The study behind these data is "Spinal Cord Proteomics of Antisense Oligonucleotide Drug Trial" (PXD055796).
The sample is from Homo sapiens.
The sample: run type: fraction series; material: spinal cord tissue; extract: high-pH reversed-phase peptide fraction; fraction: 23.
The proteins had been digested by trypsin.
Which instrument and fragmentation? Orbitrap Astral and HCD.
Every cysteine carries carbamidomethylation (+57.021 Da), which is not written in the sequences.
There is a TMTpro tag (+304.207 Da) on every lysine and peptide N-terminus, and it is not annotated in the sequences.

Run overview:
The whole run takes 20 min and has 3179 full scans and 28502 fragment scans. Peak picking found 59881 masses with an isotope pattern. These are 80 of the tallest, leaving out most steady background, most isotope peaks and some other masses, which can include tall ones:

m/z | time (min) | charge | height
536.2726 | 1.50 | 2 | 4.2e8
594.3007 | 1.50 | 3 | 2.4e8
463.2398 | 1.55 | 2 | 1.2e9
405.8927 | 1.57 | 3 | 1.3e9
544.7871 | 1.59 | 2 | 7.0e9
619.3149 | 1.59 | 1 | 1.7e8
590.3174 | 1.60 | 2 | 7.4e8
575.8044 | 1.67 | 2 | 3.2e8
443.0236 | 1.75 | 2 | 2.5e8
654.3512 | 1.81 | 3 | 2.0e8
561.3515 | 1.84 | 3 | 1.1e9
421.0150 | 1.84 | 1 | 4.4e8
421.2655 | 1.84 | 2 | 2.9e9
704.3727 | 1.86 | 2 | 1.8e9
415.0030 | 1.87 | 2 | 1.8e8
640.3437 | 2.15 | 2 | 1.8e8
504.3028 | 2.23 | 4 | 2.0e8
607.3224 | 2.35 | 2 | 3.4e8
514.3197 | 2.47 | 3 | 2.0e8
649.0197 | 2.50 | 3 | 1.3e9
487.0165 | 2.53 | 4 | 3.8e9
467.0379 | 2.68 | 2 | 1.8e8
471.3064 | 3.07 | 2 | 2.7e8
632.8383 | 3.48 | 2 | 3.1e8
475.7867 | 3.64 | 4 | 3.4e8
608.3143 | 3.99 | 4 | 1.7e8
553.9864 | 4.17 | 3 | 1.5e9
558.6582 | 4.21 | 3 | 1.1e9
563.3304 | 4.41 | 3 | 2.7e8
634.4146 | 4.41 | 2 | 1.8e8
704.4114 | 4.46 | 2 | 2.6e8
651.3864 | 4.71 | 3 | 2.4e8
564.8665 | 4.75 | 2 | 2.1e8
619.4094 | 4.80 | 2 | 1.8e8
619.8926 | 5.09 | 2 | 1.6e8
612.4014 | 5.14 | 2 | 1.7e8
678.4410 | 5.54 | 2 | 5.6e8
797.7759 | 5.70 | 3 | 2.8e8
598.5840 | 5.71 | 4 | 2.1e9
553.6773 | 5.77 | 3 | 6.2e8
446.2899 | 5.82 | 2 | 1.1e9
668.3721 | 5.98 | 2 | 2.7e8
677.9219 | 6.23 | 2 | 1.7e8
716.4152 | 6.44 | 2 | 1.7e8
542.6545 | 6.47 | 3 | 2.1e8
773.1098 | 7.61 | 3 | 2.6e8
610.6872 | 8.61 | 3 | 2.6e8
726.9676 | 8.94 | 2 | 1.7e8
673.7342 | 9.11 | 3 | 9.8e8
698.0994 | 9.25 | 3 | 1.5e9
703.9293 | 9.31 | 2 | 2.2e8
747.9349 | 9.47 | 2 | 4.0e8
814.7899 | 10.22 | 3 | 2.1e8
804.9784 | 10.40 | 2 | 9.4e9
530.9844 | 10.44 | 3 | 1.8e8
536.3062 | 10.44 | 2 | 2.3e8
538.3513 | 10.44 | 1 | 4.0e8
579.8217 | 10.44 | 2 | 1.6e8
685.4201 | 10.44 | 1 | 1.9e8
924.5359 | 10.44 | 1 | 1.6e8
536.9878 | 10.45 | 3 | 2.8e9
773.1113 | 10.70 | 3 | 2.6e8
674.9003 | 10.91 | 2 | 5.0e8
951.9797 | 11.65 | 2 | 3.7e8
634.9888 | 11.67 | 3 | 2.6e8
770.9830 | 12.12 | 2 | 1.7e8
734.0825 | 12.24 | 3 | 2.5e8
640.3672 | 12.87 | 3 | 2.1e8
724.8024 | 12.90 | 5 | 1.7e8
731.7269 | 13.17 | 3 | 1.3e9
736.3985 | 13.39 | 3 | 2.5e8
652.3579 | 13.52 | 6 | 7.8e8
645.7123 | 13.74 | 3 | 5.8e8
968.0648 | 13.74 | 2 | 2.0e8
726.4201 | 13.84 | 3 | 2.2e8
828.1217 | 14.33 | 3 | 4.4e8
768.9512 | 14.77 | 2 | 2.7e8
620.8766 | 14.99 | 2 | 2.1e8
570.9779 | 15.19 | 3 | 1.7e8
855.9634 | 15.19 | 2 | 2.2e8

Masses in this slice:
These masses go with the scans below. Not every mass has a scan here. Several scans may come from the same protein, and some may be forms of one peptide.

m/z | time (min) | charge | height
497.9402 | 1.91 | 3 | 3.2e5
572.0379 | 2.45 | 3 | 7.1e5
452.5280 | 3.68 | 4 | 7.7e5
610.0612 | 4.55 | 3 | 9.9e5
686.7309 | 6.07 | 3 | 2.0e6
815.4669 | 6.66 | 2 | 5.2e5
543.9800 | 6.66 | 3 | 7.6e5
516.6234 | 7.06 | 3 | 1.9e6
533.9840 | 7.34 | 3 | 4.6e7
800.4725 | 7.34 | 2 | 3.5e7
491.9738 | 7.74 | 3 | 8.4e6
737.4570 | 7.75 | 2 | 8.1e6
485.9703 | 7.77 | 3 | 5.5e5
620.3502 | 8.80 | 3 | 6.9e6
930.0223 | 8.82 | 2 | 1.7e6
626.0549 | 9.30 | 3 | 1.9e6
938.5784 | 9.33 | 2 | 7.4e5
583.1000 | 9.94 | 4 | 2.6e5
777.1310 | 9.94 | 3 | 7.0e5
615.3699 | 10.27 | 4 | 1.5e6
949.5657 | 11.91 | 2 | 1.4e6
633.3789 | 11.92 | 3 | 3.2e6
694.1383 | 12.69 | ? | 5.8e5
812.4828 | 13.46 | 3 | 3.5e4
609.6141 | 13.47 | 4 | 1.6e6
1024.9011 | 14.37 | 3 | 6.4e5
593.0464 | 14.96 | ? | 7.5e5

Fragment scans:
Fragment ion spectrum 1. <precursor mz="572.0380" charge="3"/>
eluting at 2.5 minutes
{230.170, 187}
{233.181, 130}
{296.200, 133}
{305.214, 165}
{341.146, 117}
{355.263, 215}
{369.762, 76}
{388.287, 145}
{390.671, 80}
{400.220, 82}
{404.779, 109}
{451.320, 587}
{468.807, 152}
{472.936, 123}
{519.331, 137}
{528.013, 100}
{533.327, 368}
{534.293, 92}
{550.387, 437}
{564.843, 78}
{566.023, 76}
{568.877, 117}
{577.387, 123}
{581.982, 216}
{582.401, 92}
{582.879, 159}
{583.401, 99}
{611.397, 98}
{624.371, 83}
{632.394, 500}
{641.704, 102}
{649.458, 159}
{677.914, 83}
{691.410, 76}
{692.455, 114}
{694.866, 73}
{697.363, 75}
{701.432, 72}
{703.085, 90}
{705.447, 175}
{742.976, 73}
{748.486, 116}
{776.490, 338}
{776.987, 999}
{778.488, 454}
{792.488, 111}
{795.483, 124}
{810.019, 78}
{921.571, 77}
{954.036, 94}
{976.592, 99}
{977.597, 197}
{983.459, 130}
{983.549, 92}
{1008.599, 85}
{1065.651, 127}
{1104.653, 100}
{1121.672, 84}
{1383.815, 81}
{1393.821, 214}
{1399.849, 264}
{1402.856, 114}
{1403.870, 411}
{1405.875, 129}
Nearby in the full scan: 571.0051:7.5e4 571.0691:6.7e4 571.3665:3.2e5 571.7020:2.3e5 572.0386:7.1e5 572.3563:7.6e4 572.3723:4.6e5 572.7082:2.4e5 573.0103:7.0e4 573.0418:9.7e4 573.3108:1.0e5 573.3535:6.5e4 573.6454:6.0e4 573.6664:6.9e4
Peak annotations: 451.320 (y1 +K) | 550.387 (y2 +V) | 649.458 (y3 +V) | 778.488 (y4 +E) | 977.597 (y7 +AGA) | 404.779 (b2 2+ +KA) | 468.807 (b4 2+ +GA) | 1065.651 (b5 +E) | 533.327 (b5 2+) | 632.394 (b7 2+ +VV) | 305.214 (tag ion)
Top candidate: KAGAEVVK, 99%
Protein: Tyrosine--tRNA ligase, cytoplasmic (YARS1, P54577)

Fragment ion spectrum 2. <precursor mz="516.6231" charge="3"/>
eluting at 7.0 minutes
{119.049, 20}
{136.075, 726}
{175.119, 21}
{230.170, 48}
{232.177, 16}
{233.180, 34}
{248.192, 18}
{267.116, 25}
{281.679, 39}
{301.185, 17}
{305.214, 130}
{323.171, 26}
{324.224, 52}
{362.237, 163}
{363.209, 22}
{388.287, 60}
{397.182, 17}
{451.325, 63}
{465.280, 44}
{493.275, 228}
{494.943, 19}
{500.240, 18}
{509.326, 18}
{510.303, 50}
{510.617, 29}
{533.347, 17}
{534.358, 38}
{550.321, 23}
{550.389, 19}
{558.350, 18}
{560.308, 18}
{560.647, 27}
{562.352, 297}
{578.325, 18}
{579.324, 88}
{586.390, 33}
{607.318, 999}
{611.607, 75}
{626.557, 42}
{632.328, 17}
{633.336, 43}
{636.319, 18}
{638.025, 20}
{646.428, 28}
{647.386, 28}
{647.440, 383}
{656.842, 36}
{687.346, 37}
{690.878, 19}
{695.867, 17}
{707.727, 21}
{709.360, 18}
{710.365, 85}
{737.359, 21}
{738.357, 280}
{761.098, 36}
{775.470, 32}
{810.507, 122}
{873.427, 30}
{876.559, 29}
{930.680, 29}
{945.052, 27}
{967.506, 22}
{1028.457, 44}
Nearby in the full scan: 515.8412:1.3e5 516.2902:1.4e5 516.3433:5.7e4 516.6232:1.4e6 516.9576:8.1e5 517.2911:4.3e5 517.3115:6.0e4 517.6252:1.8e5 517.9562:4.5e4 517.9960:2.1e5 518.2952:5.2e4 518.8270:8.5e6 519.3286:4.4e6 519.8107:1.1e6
Peak annotations: 451.325 (y1 +K) | 534.358 (y2 +T(-18.01)) | 647.440 (y3 +L) | 324.224 (y3 2+) | 810.507 (y4 +Y) | 362.237 (b1 +G) | 493.275 (b2 +M) | 607.318 (b3 +N) | 738.357 (b4 +M) | 465.280 (a2) | 579.324 (a3) | 710.365 (a4) | 510.617 (parent-H2O 3+) | 136.075 (Imm-Y) | 305.214 (tag ion)
Top candidate: GMNMYLT(-18.01)K, 90%
Protein: Puromycin-sensitive aminopeptidase (NPEPPS, P55786) (or a close relative)

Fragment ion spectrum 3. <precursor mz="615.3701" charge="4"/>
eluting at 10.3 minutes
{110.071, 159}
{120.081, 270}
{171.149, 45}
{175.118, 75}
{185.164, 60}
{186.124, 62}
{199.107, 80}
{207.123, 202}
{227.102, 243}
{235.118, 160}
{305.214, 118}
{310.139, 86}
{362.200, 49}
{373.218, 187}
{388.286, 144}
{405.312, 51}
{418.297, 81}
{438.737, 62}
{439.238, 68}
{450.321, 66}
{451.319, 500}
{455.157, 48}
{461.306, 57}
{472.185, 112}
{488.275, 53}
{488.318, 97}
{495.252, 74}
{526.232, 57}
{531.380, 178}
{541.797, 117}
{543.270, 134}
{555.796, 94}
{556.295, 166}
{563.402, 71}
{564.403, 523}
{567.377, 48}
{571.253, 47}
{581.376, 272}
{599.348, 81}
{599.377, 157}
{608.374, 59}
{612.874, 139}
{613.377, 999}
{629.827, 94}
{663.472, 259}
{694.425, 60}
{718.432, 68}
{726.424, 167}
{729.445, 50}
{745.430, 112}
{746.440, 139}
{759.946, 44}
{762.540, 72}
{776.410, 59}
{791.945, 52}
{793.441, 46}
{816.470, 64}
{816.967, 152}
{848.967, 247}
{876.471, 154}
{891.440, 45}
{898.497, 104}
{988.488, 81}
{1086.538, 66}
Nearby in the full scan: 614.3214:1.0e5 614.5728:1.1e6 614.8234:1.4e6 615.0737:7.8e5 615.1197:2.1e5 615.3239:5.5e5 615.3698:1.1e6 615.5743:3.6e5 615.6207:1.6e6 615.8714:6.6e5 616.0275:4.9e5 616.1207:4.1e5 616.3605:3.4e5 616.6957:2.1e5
Peak annotations: 451.319 (y1 +K) | 564.403 (y2 +L) | 663.472 (y3 +V) | 762.540 (y4 +V) | 418.297 (b1 +I) | 531.380 (b2 +L) | 793.441 (b4 +M(+15.99)D) | 613.377 (b5 2+ +K) | 726.424 (b7 2+ +PE) | 791.945 (b8 2+ +M) | 848.967 (b9 2+ +N) | 898.497 (b10 2+ +V) | 729.445 (b4-CH4SO) | 472.185 (int. PEMN) | 571.253 (int. PEMNV) | 305.214 (tag ion)
Top candidate: ILM(+15.99)DKPEMNVVLK, 99%
Protein: Puromycin-sensitive aminopeptidase (NPEPPS, P55786)
Likely also present: GVFHMPHFIPPDCQSLLR, charge 4, m/z 614.57; its peaks: 175.118 (y1) | 461.306 (b2) | 488.318 (y4) | 608.374 (b3) | 745.430 (b4) | 776.410 (y6) | 876.471 (b5) | 988.488 (y8)

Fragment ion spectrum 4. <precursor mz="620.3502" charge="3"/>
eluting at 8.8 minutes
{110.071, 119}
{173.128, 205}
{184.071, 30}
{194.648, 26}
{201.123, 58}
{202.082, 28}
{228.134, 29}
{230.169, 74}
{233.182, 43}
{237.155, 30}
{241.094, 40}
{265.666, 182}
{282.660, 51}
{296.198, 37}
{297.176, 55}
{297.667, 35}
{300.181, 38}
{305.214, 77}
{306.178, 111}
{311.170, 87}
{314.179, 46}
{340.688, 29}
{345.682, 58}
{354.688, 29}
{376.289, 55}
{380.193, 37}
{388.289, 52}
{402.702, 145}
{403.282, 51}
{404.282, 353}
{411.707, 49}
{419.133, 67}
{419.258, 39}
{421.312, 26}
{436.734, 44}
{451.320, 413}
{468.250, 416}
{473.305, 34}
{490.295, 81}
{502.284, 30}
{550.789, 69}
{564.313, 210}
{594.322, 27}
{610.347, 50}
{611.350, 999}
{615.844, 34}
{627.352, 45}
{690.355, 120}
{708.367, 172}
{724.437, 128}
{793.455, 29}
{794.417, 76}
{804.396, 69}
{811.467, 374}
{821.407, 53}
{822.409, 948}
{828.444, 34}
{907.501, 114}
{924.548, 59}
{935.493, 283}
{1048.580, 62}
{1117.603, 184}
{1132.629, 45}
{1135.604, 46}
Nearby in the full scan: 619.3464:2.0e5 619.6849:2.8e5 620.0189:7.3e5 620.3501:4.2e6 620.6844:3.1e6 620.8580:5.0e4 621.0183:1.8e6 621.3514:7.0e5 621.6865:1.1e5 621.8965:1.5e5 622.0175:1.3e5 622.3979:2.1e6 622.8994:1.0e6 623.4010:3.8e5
Peak annotations: 451.320 (y1 +K) | 611.350 (y2 +C) | 306.178 (y2 2+) | 724.437 (y3 +I) | 811.467 (y4 +S) | 924.548 (y5 +L) | 404.282 (b1 +V) | 564.313 (b2 +C) | 708.367 (b4 +GS) | 822.409 (b5 +N) | 935.493 (b6 +L) | 1048.580 (b7 +L) | 1135.604 (b8 +S) | 594.322 (y2-NH3) | 297.667 (y2-NH3 2+) | 793.455 (y4-H2O) | 690.355 (b4-H2O) | 804.396 (b5-H2O) | 1117.603 (b8-H2O) | 376.289 (a1) | 794.417 (a5) | 907.501 (a6) | 173.128 (int. LS-CO) | 184.071 (int. SN-H2O) | 201.123 (int. LS) | 202.082 (int. SN) | 228.134 (int. NL) | 419.133 (int. CGSN) | 305.214 (tag ion)
Top candidate: VCGSNLLSICK, 99%
Protein: Myelin proteolipid protein (PLP1, P60201)

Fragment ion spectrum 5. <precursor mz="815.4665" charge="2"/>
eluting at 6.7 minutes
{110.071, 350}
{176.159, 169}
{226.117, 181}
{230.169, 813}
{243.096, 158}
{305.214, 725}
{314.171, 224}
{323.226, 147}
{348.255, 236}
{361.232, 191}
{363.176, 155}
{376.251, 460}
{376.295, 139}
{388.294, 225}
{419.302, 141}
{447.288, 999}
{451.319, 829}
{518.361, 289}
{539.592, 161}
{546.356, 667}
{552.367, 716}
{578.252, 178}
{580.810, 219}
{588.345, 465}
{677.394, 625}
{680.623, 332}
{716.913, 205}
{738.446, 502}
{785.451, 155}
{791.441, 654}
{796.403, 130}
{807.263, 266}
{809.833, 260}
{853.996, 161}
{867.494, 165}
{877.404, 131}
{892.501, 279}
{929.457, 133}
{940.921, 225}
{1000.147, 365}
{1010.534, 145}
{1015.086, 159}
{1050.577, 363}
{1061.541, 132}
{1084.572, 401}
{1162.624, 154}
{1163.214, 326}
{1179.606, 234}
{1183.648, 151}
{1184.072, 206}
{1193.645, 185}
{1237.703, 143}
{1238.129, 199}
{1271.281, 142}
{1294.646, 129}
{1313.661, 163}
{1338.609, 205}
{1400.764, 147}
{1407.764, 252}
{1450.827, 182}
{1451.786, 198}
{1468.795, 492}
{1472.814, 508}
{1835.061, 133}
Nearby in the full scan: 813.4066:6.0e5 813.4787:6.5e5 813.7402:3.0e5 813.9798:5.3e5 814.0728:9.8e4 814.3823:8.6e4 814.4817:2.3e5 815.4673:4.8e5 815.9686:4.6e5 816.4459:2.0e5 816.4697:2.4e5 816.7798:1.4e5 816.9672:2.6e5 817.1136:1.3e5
Peak annotations: 451.319 (y1 +K) | 552.367 (y2 +T) | 738.446 (y3 +W) | 1084.572 (y6 +MNT) | 1183.648 (y7 +V) | 376.251 (b1 +A) | 447.288 (b2 +A) | 546.356 (b3 +V) | 677.394 (b4 +M) | 791.441 (b5 +N) | 1179.606 (b8 +TWT) | 1061.541 (b7-NH3) | 348.255 (a1) | 518.361 (a3) | 305.214 (tag ion)
Top candidate: AAVMNTWTK, 99%
Protein: Puromycin-sensitive aminopeptidase (NPEPPS, P55786)

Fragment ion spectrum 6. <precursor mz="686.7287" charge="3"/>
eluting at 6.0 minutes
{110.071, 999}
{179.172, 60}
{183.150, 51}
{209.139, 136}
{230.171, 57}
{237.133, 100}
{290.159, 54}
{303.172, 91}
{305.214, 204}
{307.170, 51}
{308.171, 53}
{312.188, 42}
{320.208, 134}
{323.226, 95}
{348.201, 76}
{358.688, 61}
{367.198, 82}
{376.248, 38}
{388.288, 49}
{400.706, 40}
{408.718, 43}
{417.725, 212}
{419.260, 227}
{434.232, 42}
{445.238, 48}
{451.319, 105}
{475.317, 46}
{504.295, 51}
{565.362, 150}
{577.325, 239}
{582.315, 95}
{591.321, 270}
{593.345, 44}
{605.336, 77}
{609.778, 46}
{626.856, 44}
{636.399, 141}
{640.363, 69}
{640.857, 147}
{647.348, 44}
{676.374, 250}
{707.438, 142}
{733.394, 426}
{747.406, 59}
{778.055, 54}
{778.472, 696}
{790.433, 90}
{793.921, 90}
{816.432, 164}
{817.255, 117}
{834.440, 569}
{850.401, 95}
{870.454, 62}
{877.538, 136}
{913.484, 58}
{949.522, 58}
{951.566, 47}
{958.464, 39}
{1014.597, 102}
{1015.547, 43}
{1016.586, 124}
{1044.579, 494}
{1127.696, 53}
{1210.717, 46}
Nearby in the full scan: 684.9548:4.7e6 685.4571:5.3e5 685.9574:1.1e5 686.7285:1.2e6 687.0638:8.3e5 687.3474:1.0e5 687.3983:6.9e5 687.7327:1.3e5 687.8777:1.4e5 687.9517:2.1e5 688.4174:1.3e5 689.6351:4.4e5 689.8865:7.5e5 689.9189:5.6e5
Peak annotations: 451.319 (y1 +K) | 565.362 (y2 +N) | 636.399 (y3 +A) | 707.438 (y4 +A) | 778.472 (y5 +A) | 877.538 (y6 +V) | 1014.597 (y7 +H) | 419.260 (b1 +N) | 605.336 (b2 +W) | 733.394 (b3 +Q) | 834.440 (b4 +T) | 1044.579 (b6 +PL) | 591.321 (b7 2+ +H) | 640.857 (b8 2+ +V) | 676.374 (b9 2+ +A) | 747.406 (b11 2+ +AA) | 816.432 (b4-H2O) | 913.484 (b5-H2O) | 582.315 (b7-H2O 2+) | 1016.586 (a6) | 209.139 (int. HV-CO) | 237.133 (int. HV) | 308.171 (int. HVA) | 348.201 (int. PLH) | 110.071 (Imm-H) | 305.214 (tag ion)
Top candidate: NWQTPLHVAAANK, 99%
Protein: Serine/threonine-protein phosphatase 6 regulatory ankyrin repeat subunit B (ANKRD44, Q8N8A2)

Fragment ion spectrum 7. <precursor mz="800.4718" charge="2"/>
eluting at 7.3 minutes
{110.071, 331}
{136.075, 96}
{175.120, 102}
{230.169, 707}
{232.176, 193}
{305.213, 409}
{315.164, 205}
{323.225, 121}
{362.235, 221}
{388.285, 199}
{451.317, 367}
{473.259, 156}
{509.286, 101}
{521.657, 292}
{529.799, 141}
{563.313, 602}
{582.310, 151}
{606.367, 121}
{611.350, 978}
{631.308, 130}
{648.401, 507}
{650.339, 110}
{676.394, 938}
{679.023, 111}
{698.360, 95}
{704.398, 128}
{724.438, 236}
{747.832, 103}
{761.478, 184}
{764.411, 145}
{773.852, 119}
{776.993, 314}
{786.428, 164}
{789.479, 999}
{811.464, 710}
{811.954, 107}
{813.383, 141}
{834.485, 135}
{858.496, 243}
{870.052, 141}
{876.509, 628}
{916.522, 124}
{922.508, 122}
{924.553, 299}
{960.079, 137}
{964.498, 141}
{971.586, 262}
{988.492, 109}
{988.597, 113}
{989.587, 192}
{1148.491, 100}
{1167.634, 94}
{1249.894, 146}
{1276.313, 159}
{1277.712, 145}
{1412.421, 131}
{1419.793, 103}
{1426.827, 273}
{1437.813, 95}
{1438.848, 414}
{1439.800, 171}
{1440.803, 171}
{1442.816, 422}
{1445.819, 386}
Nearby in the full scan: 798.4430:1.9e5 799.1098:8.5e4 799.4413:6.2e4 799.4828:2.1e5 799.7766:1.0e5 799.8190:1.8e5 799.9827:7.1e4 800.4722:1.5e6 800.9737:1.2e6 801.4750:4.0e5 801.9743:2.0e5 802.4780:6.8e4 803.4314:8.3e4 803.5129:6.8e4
Relative to scan 4, this peptide measures about 259.10 Da lighter. Shared peaks include scan 4's y1, y2, y3, y4 and y5. Shifted by that mass: scan 4's b5 to 563.313 (b3 here), b6 to 676.394 (b4 here), b7 to 789.479 (b5 here), b8 to 876.509 (b6 here).
Peak annotations: 451.317 (y1 +K) | 611.350 (y2 +C) | 724.438 (y3 +I) | 811.464 (y4 +S) | 924.553 (y5 +L) | 362.235 (b1 +G) | 563.313 (b3 +SN) | 676.394 (b4 +L) | 789.479 (b5 +L) | 876.509 (b6 +S) | 989.587 (b7 +I) | 858.496 (b6-H2O) | 971.586 (b7-H2O) | 648.401 (a4) | 761.478 (a5) | 315.164 (int. SNL) | 305.213 (tag ion)
Top candidate: GSNLLSICK, 99%
Protein: Myelin proteolipid protein (PLP1, P60201)

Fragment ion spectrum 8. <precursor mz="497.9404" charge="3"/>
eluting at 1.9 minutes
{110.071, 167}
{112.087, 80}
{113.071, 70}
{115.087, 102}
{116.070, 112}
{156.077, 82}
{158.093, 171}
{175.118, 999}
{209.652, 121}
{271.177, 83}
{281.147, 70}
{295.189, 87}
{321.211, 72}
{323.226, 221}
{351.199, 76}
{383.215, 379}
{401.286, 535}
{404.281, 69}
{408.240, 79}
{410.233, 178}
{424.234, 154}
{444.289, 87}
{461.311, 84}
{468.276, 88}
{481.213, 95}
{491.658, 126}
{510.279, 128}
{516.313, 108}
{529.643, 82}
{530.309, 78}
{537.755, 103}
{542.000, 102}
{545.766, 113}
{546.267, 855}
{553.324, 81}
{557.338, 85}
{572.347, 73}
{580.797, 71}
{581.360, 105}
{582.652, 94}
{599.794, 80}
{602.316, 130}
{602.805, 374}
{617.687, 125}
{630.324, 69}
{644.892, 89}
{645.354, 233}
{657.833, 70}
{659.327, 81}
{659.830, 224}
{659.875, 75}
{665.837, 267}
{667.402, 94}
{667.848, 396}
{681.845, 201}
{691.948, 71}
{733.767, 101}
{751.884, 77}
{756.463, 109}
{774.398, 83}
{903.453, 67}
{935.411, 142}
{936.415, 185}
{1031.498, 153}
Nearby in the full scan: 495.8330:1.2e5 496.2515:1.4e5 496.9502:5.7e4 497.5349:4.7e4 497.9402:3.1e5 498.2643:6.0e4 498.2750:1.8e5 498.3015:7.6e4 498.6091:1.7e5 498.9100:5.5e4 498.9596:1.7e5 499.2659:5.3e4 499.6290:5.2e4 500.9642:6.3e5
Peak annotations: 175.118 (y1 +R) | 401.286 (y3 +LL) | 516.313 (y4 +D) | 645.354 (y5 +E) | 774.398 (y6 +E) | 1031.498 (y8 +QE) | 461.311 (b1 +R) | 295.189 (b2 2+ +Q) | 424.234 (b4 2+ +EE) | 546.267 (b6 2+ +ED) | 602.805 (b7 2+ +L) | 158.093 (y1-NH3) | 271.177 (y2-NH3) | 572.347 (b2-NH3) | 351.199 (b3-NH3 2+) | 537.755 (b6-NH3 2+) | 112.087 (Imm-R-NH3)
Top candidate: RQEEEDLLR, 99%
Protein: Isoform 4 of Inhibitor of nuclear factor kappa-B kinase-interacting protein (IKBIP, Q70UQ0-4)

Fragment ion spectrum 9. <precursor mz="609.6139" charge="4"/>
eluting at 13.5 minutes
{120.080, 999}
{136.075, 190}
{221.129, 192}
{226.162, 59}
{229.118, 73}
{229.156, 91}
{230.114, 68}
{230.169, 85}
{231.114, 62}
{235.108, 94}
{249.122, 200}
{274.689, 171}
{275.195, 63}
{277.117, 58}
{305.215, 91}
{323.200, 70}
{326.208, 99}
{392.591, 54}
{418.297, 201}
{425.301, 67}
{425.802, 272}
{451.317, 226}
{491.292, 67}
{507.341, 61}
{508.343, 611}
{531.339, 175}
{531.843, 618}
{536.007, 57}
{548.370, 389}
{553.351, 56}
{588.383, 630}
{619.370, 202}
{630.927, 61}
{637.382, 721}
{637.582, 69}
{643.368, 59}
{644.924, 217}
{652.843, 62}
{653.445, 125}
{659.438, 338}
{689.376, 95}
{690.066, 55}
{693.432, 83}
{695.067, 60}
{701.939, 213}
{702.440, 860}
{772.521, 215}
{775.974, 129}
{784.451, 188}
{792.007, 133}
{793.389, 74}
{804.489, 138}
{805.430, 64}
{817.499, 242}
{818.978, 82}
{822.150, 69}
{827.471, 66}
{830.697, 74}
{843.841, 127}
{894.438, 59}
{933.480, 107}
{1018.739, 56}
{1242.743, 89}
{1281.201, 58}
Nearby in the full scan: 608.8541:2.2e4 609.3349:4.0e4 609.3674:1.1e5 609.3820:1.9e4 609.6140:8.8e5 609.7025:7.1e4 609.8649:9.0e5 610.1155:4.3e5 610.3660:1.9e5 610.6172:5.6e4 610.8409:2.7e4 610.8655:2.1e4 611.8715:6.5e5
Peak annotations: 451.317 (y1 +K) | 226.162 (y1 2+) | 508.343 (y2 +G) | 637.382 (y3 +E) | 784.451 (y4 +F) | 418.297 (b1 +L) | 425.802 (b2 2+ +K) | 531.843 (b4 2+ +PD) | 588.383 (b5 2+ +L) | 644.924 (b6 2+ +L) | 702.440 (b7 2+ +D) | 775.974 (b8 2+ +F) | 619.370 (y3-H2O) | 693.432 (b7-H2O 2+) | 817.499 (b9-H2O 2+) | 221.129 (int. FT-CO) | 229.118 (int. DL) | 231.114 (int. FT-H2O) | 249.122 (int. FT) | 277.117 (int. FE) | 120.080 (Imm-F) | 305.215 (tag ion)
Top candidate: LKPDLLDFTFEGK, 99%
Protein: Puromycin-sensitive aminopeptidase (NPEPPS, P55786) (or a close relative)

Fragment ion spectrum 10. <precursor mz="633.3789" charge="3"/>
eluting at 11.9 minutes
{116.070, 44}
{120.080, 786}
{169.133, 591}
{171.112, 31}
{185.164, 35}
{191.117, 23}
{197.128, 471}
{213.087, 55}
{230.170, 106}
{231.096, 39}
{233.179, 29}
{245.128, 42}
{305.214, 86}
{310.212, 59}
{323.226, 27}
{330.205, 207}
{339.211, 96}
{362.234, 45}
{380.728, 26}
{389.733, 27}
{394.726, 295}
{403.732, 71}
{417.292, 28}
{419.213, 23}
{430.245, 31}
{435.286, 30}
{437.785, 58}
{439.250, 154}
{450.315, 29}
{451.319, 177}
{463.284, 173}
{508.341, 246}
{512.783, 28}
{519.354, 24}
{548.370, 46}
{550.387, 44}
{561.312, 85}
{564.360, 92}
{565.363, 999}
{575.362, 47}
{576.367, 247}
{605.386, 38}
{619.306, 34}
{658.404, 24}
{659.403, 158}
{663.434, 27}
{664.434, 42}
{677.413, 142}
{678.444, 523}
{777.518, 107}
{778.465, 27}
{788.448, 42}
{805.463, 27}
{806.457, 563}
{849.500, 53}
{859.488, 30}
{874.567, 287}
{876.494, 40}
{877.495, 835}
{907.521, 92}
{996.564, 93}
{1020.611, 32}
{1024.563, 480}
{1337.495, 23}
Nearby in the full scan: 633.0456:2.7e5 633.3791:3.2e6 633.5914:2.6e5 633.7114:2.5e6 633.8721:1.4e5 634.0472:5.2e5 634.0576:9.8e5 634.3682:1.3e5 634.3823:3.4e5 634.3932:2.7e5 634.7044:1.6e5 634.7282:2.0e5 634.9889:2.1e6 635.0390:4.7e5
Peak annotations: 451.319 (y1 +K) | 508.341 (y2 +G) | 565.363 (y3 +G) | 678.444 (y4 +L) | 777.518 (y5 +V) | 874.567 (y6 +P) | 437.785 (y6 2+) | 362.234 (b1 +G) | 463.284 (b2 +T) | 576.367 (b3 +L) | 677.413 (b4 +T) | 806.457 (b5 +E) | 877.495 (b6 +A) | 1024.563 (b7 +F) | 659.403 (b4-H2O) | 788.448 (b5-H2O) | 859.488 (b6-H2O) | 435.286 (a2) | 548.370 (a3) | 778.465 (a5) | 849.500 (a6) | 996.564 (a7) | 169.133 (int. PV-CO) | 171.112 (int. LG) | 197.128 (int. PV) | 213.087 (int. TE-H2O) | 231.096 (int. TE) | 245.128 (int. FP) | 310.212 (int. PVL) | 120.080 (Imm-F) | 305.214 (tag ion)
Top candidate: GTLTEAFPVLGGK, 99%
Protein: Tripeptidyl-peptidase 2 (TPP2, P29144)

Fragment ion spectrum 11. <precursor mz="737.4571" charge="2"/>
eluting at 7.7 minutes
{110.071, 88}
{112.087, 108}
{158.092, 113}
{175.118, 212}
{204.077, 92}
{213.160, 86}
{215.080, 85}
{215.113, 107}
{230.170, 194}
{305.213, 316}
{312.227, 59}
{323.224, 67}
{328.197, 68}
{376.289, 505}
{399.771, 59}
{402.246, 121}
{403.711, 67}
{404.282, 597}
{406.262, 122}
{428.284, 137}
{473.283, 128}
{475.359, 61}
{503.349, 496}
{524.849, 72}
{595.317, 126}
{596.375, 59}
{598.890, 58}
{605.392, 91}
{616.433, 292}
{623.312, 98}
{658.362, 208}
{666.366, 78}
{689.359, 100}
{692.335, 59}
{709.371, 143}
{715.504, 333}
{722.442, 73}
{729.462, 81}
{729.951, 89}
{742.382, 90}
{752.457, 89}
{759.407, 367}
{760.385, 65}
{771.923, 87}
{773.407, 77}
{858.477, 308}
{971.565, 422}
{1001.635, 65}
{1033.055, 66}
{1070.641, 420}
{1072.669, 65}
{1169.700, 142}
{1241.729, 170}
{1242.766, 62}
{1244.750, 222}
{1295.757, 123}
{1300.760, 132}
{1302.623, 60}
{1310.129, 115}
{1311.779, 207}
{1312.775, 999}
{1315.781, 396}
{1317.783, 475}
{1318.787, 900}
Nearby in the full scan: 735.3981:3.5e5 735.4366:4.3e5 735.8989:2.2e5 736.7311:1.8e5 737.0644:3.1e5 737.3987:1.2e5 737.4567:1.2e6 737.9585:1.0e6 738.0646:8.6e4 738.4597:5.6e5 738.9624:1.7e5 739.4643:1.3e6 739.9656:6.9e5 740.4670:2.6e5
Peak annotations: 175.118 (y1 +R) | 402.246 (y4 +GLG) | 473.283 (y5 +A) | 658.362 (y8 +GAG) | 759.407 (y9 +T) | 858.477 (y10 +V) | 971.565 (y11 +L) | 1070.641 (y12 +V) | 404.282 (b1 +V) | 503.349 (b2 +V) | 616.433 (b3 +L) | 715.504 (b4 +V) | 1001.635 (b8) | 1072.669 (b9 +A) | 1242.766 (b11 +GL) | 158.092 (y1-NH3) | 215.113 (y2-NH3) | 328.197 (y3-NH3) | 742.382 (y9-NH3) | 376.289 (a1) | 475.359 (a2) | 213.160 (int. VL) | 312.227 (int. VLV) | 112.087 (Imm-R-NH3) | 305.213 (tag ion)
Top candidate: VVLVTGAGAGLGR, 99%
Protein: Peroxisomal multifunctional enzyme type 2 (HSD17B4, P51659)

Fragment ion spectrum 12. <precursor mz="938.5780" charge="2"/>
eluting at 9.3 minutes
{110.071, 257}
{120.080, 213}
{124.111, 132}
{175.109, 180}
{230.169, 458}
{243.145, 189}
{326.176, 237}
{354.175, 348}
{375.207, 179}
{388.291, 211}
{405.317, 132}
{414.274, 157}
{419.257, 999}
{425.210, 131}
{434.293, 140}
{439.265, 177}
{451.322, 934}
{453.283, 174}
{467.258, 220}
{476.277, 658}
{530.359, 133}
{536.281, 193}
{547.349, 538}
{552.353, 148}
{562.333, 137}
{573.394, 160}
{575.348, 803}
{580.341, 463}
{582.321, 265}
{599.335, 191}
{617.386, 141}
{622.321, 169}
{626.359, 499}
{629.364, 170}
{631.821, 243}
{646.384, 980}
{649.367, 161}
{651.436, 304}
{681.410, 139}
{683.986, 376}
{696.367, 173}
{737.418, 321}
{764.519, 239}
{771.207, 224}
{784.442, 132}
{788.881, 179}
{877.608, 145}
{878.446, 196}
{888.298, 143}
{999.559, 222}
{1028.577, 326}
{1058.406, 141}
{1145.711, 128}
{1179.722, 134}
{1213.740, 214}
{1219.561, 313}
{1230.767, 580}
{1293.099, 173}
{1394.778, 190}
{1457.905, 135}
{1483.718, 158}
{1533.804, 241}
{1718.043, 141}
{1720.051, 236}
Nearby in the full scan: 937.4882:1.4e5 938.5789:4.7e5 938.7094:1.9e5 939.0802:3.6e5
Peak annotations: 451.322 (y1 +K) | 651.436 (y3 +SI) | 764.519 (y4 +L) | 877.608 (y5 +I) | 1230.767 (y9) | 1457.905 (y12 +GVA) | 419.257 (b1 +N) | 476.277 (b2 +G) | 575.348 (b3 +V) | 646.384 (b4 +A) | 999.559 (b8) | 434.293 (y1-NH3) | 1213.740 (y9-NH3) | 629.364 (b4-NH3) | 547.349 (a3) | 354.175 (int. PGAQ) | 467.258 (int. PGAQI) | 580.341 (int. PGAQIL)
Top candidate: NGVAPGAQILSIK, 99%
Protein: Tripeptidyl-peptidase 2 (TPP2, P29144)

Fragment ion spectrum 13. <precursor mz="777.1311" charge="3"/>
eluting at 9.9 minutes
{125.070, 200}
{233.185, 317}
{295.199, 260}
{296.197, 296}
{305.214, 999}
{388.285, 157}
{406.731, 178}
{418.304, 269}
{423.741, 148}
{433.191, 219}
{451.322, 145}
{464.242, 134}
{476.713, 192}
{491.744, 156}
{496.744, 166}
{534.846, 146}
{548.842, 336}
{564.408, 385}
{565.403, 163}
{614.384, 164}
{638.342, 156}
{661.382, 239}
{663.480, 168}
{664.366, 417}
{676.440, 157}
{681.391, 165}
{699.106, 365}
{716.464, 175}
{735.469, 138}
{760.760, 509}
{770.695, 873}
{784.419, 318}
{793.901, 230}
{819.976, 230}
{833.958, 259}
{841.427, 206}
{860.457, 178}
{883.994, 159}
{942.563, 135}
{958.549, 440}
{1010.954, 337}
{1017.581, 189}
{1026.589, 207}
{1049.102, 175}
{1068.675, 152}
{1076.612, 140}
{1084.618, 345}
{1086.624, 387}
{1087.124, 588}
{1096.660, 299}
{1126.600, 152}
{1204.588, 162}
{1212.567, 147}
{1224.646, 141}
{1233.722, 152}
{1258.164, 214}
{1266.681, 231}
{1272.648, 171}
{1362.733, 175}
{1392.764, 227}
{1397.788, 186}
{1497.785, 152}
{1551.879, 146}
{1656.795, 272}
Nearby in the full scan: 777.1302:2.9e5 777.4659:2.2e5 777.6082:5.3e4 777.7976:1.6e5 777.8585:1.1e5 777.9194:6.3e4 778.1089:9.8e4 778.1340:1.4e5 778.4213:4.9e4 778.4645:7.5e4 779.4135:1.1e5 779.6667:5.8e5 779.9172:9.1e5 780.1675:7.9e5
Relative to scan 3, this peptide measures about 129.08 Da lighter. Shared peaks include that scan's b1, y1, y2 and y3. Moved by the same mass, divided by the ion's charge: that scan's b4 to 664.366 (b3 here), b5 2+ to 548.842 (b4 2+ here), b9 2+ to 784.419 (b8 2+ here), b10 2+ to 833.958 (b9 2+ here).
Peak annotations: 451.322 (y1 +K) | 564.408 (y2 +L) | 663.480 (y3 +V) | 1233.722 (y8) | 418.304 (b1 +L) | 664.366 (b3 +MD) | 1096.660 (b4 +K) | 548.842 (b4 2+) | 784.419 (b8 2+) | 833.958 (b9 2+ +V) | 1068.675 (a4) | 305.214 (tag ion)
Top candidate: LMDKPEMNVVLK, 99%
Protein: Puromycin-sensitive aminopeptidase (NPEPPS, P55786)

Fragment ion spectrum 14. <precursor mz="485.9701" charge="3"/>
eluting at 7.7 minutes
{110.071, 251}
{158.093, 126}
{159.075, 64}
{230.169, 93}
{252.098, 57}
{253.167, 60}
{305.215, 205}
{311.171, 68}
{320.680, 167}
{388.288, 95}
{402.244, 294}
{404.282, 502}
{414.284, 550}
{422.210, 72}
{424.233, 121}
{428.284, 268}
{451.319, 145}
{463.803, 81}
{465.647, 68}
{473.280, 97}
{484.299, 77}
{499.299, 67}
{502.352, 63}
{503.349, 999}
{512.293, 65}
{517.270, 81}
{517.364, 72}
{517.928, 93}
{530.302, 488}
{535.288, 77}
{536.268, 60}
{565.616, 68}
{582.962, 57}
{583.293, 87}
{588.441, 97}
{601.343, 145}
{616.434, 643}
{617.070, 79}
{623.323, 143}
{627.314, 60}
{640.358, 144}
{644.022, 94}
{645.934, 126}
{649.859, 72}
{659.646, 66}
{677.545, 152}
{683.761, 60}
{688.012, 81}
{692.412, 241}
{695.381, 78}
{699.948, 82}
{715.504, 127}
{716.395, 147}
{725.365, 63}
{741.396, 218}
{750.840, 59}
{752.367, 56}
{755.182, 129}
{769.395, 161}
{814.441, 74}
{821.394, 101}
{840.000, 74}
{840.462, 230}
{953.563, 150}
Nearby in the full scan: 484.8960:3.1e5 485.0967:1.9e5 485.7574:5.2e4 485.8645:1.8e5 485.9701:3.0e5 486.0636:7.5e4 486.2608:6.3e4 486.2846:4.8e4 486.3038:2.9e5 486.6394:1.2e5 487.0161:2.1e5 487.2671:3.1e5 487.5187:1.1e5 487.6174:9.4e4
Peak annotations: none
Top candidate: no peptide assigned

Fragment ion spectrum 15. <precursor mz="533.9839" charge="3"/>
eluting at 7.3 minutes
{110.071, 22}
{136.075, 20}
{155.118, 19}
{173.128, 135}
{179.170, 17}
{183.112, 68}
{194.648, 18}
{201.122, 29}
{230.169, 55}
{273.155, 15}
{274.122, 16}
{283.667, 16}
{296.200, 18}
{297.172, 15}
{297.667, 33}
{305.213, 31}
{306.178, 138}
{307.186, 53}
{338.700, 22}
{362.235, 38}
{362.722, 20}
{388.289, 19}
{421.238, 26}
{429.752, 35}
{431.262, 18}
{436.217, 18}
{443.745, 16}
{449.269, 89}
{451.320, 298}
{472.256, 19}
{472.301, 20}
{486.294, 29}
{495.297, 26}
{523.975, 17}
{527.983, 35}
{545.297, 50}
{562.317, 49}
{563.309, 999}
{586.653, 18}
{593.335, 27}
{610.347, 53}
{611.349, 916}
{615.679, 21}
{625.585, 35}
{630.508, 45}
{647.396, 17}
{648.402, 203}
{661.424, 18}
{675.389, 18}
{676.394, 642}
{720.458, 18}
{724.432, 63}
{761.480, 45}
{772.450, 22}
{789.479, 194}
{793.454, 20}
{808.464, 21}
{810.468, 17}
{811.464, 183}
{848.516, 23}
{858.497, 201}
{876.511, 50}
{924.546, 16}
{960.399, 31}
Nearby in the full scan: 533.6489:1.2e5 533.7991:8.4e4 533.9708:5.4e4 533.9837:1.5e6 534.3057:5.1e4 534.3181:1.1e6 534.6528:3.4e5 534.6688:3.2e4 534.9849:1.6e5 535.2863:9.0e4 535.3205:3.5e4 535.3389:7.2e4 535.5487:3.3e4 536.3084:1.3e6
Same neutral mass as scan 7, at another charge and at about the same time. Shared peaks include scan 7's b4, b5, b6, y1, y2, y3, y4 and y5.
Peak annotations: 451.320 (y1 +K) | 611.349 (y2 +C) | 306.178 (y2 2+) | 724.432 (y3 +I) | 362.722 (y3 2+) | 811.464 (y4 +S) | 924.546 (y5 +L) | 362.235 (b1 +G) | 449.269 (b2 +S) | 563.309 (b3 +N) | 676.394 (b4 +L) | 789.479 (b5 +L) | 876.511 (b6 +S) | 593.335 (y2-H2O) | 297.667 (y2-NH3 2+) | 793.454 (y4-H2O) | 545.297 (b3-H2O) | 772.450 (b5-NH3) | 858.497 (b6-H2O) | 648.402 (a4) | 761.480 (a5) | 848.516 (a6) | 527.983 (parent-H2O 3+) | 173.128 (int. LS-CO) | 183.112 (int. LS-H2O) | 201.122 (int. LS) | 274.122 (int. IC) | 305.213 (tag ion)
Top candidate: GSNLLSICK, 99%
Protein: Myelin proteolipid protein (PLP1, P60201)

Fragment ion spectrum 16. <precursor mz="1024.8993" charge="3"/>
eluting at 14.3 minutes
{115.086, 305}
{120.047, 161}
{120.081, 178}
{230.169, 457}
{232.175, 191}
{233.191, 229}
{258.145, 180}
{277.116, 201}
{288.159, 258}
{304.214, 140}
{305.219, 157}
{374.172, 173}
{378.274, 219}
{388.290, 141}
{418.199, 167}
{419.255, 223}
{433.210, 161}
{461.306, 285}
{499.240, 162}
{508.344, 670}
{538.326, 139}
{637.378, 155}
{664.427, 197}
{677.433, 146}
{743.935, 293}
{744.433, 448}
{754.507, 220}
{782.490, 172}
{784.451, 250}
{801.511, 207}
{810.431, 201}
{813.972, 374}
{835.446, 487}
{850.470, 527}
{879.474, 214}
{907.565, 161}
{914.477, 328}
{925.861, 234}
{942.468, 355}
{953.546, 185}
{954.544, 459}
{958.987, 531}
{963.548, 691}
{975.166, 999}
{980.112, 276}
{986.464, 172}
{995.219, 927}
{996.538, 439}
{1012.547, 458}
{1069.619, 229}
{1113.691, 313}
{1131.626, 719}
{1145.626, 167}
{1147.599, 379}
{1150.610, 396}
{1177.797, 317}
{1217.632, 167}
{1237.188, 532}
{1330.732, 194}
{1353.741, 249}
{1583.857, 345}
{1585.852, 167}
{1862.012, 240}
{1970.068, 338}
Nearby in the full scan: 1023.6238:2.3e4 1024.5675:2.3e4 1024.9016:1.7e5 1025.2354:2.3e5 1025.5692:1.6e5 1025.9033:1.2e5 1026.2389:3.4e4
Against scan 9, this peptide measures about 637.25 Da heavier. The peaks in common include scan 9's y2, y3 and y4. Shifted by that mass, divided by the ion's charge: that scan's b2 2+ to 744.433 (b7 2+ here), b4 2+ to 850.470 (b9 2+ here), b6 2+ to 963.548 (b11 2+ here).
Peak annotations: 508.344 (y2 +GK) | 637.378 (y3 +E) | 784.451 (y4 +F) | 1147.599 (y7 +DFT) | 1585.852 (y11) | 419.255 (b1 +N) | 942.468 (b5) | 744.433 (b7 2+ +LK) | 850.470 (b9 2+ +PD) | 963.548 (b11 2+ +LL) | 1237.188 (y16-H2O 2+) | 954.544 (b11-H2O 2+) | 1012.547 (b12-NH3 2+) | 914.477 (a5) | 120.081 (Imm-F)
Top candidate: NYSLCLKPDLLDFTFEGK, 90%
Protein: Puromycin-sensitive aminopeptidase (NPEPPS, P55786)

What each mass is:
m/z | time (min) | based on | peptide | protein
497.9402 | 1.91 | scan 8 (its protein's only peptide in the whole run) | RQEEEDLLR | IKBIP (rests on one peptide)
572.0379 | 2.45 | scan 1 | KAGAEVVK | YARS1
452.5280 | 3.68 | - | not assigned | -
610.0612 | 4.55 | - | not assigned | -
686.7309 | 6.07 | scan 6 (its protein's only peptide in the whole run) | NWQTPLHVAAANK | ANKRD44 (rests on one peptide)
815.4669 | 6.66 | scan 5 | AAVMNTWTK | NPEPPS
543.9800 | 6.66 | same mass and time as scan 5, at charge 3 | AAVMNTWTK | NPEPPS
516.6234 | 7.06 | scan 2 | GMNMYLT(-18.01)K | NPEPPS (or a close relative)
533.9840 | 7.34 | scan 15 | GSNLLSICK | PLP1
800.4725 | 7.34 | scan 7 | GSNLLSICK | PLP1
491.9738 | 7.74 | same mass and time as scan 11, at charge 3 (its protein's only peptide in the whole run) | VVLVTGAGAGLGR | HSD17B4 (rests on one peptide)
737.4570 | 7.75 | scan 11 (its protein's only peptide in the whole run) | VVLVTGAGAGLGR | HSD17B4 (rests on one peptide)
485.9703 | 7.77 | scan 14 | not assigned | -
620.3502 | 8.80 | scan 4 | VCGSNLLSICK | PLP1
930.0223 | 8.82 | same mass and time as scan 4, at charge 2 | VCGSNLLSICK | PLP1
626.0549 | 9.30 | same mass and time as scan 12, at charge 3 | NGVAPGAQILSIK | TPP2
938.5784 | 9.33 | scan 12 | NGVAPGAQILSIK | TPP2
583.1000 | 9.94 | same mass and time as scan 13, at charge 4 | LMDKPEMNVVLK | NPEPPS
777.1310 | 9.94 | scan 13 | LMDKPEMNVVLK | NPEPPS
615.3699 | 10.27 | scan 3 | ILM(+15.99)DKPEMNVVLK | NPEPPS
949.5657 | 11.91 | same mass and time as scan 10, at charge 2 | GTLTEAFPVLGGK | TPP2
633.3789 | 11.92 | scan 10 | GTLTEAFPVLGGK | TPP2
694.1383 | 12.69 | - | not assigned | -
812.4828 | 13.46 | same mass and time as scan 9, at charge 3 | LKPDLLDFTFEGK | NPEPPS (or a close relative)
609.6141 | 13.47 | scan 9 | LKPDLLDFTFEGK | NPEPPS (or a close relative)
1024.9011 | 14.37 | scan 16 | NYSLCLKPDLLDFTFEGK | NPEPPS
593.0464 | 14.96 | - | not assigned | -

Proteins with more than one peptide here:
- Scans 2, 3, 5, 9, 13 and 16: 6 peptides of Puromycin-sensitive aminopeptidase (NPEPPS, P55786). These scans cover residues 62-79, 460-467, 491-499 and 559-571 of its 919 residues. 2 of the peptides could also come from a close relative.
- Scans 4, 7 and 15: 2 peptides of Myelin proteolipid protein (PLP1, P60201). These scans cover residues 219-229 of its 277 residues.
- Scans 10 and 12: 2 peptides of Tripeptidyl-peptidase 2 (TPP2, P29144). These scans cover residues 283-295 and 716-728 of its 1249 residues.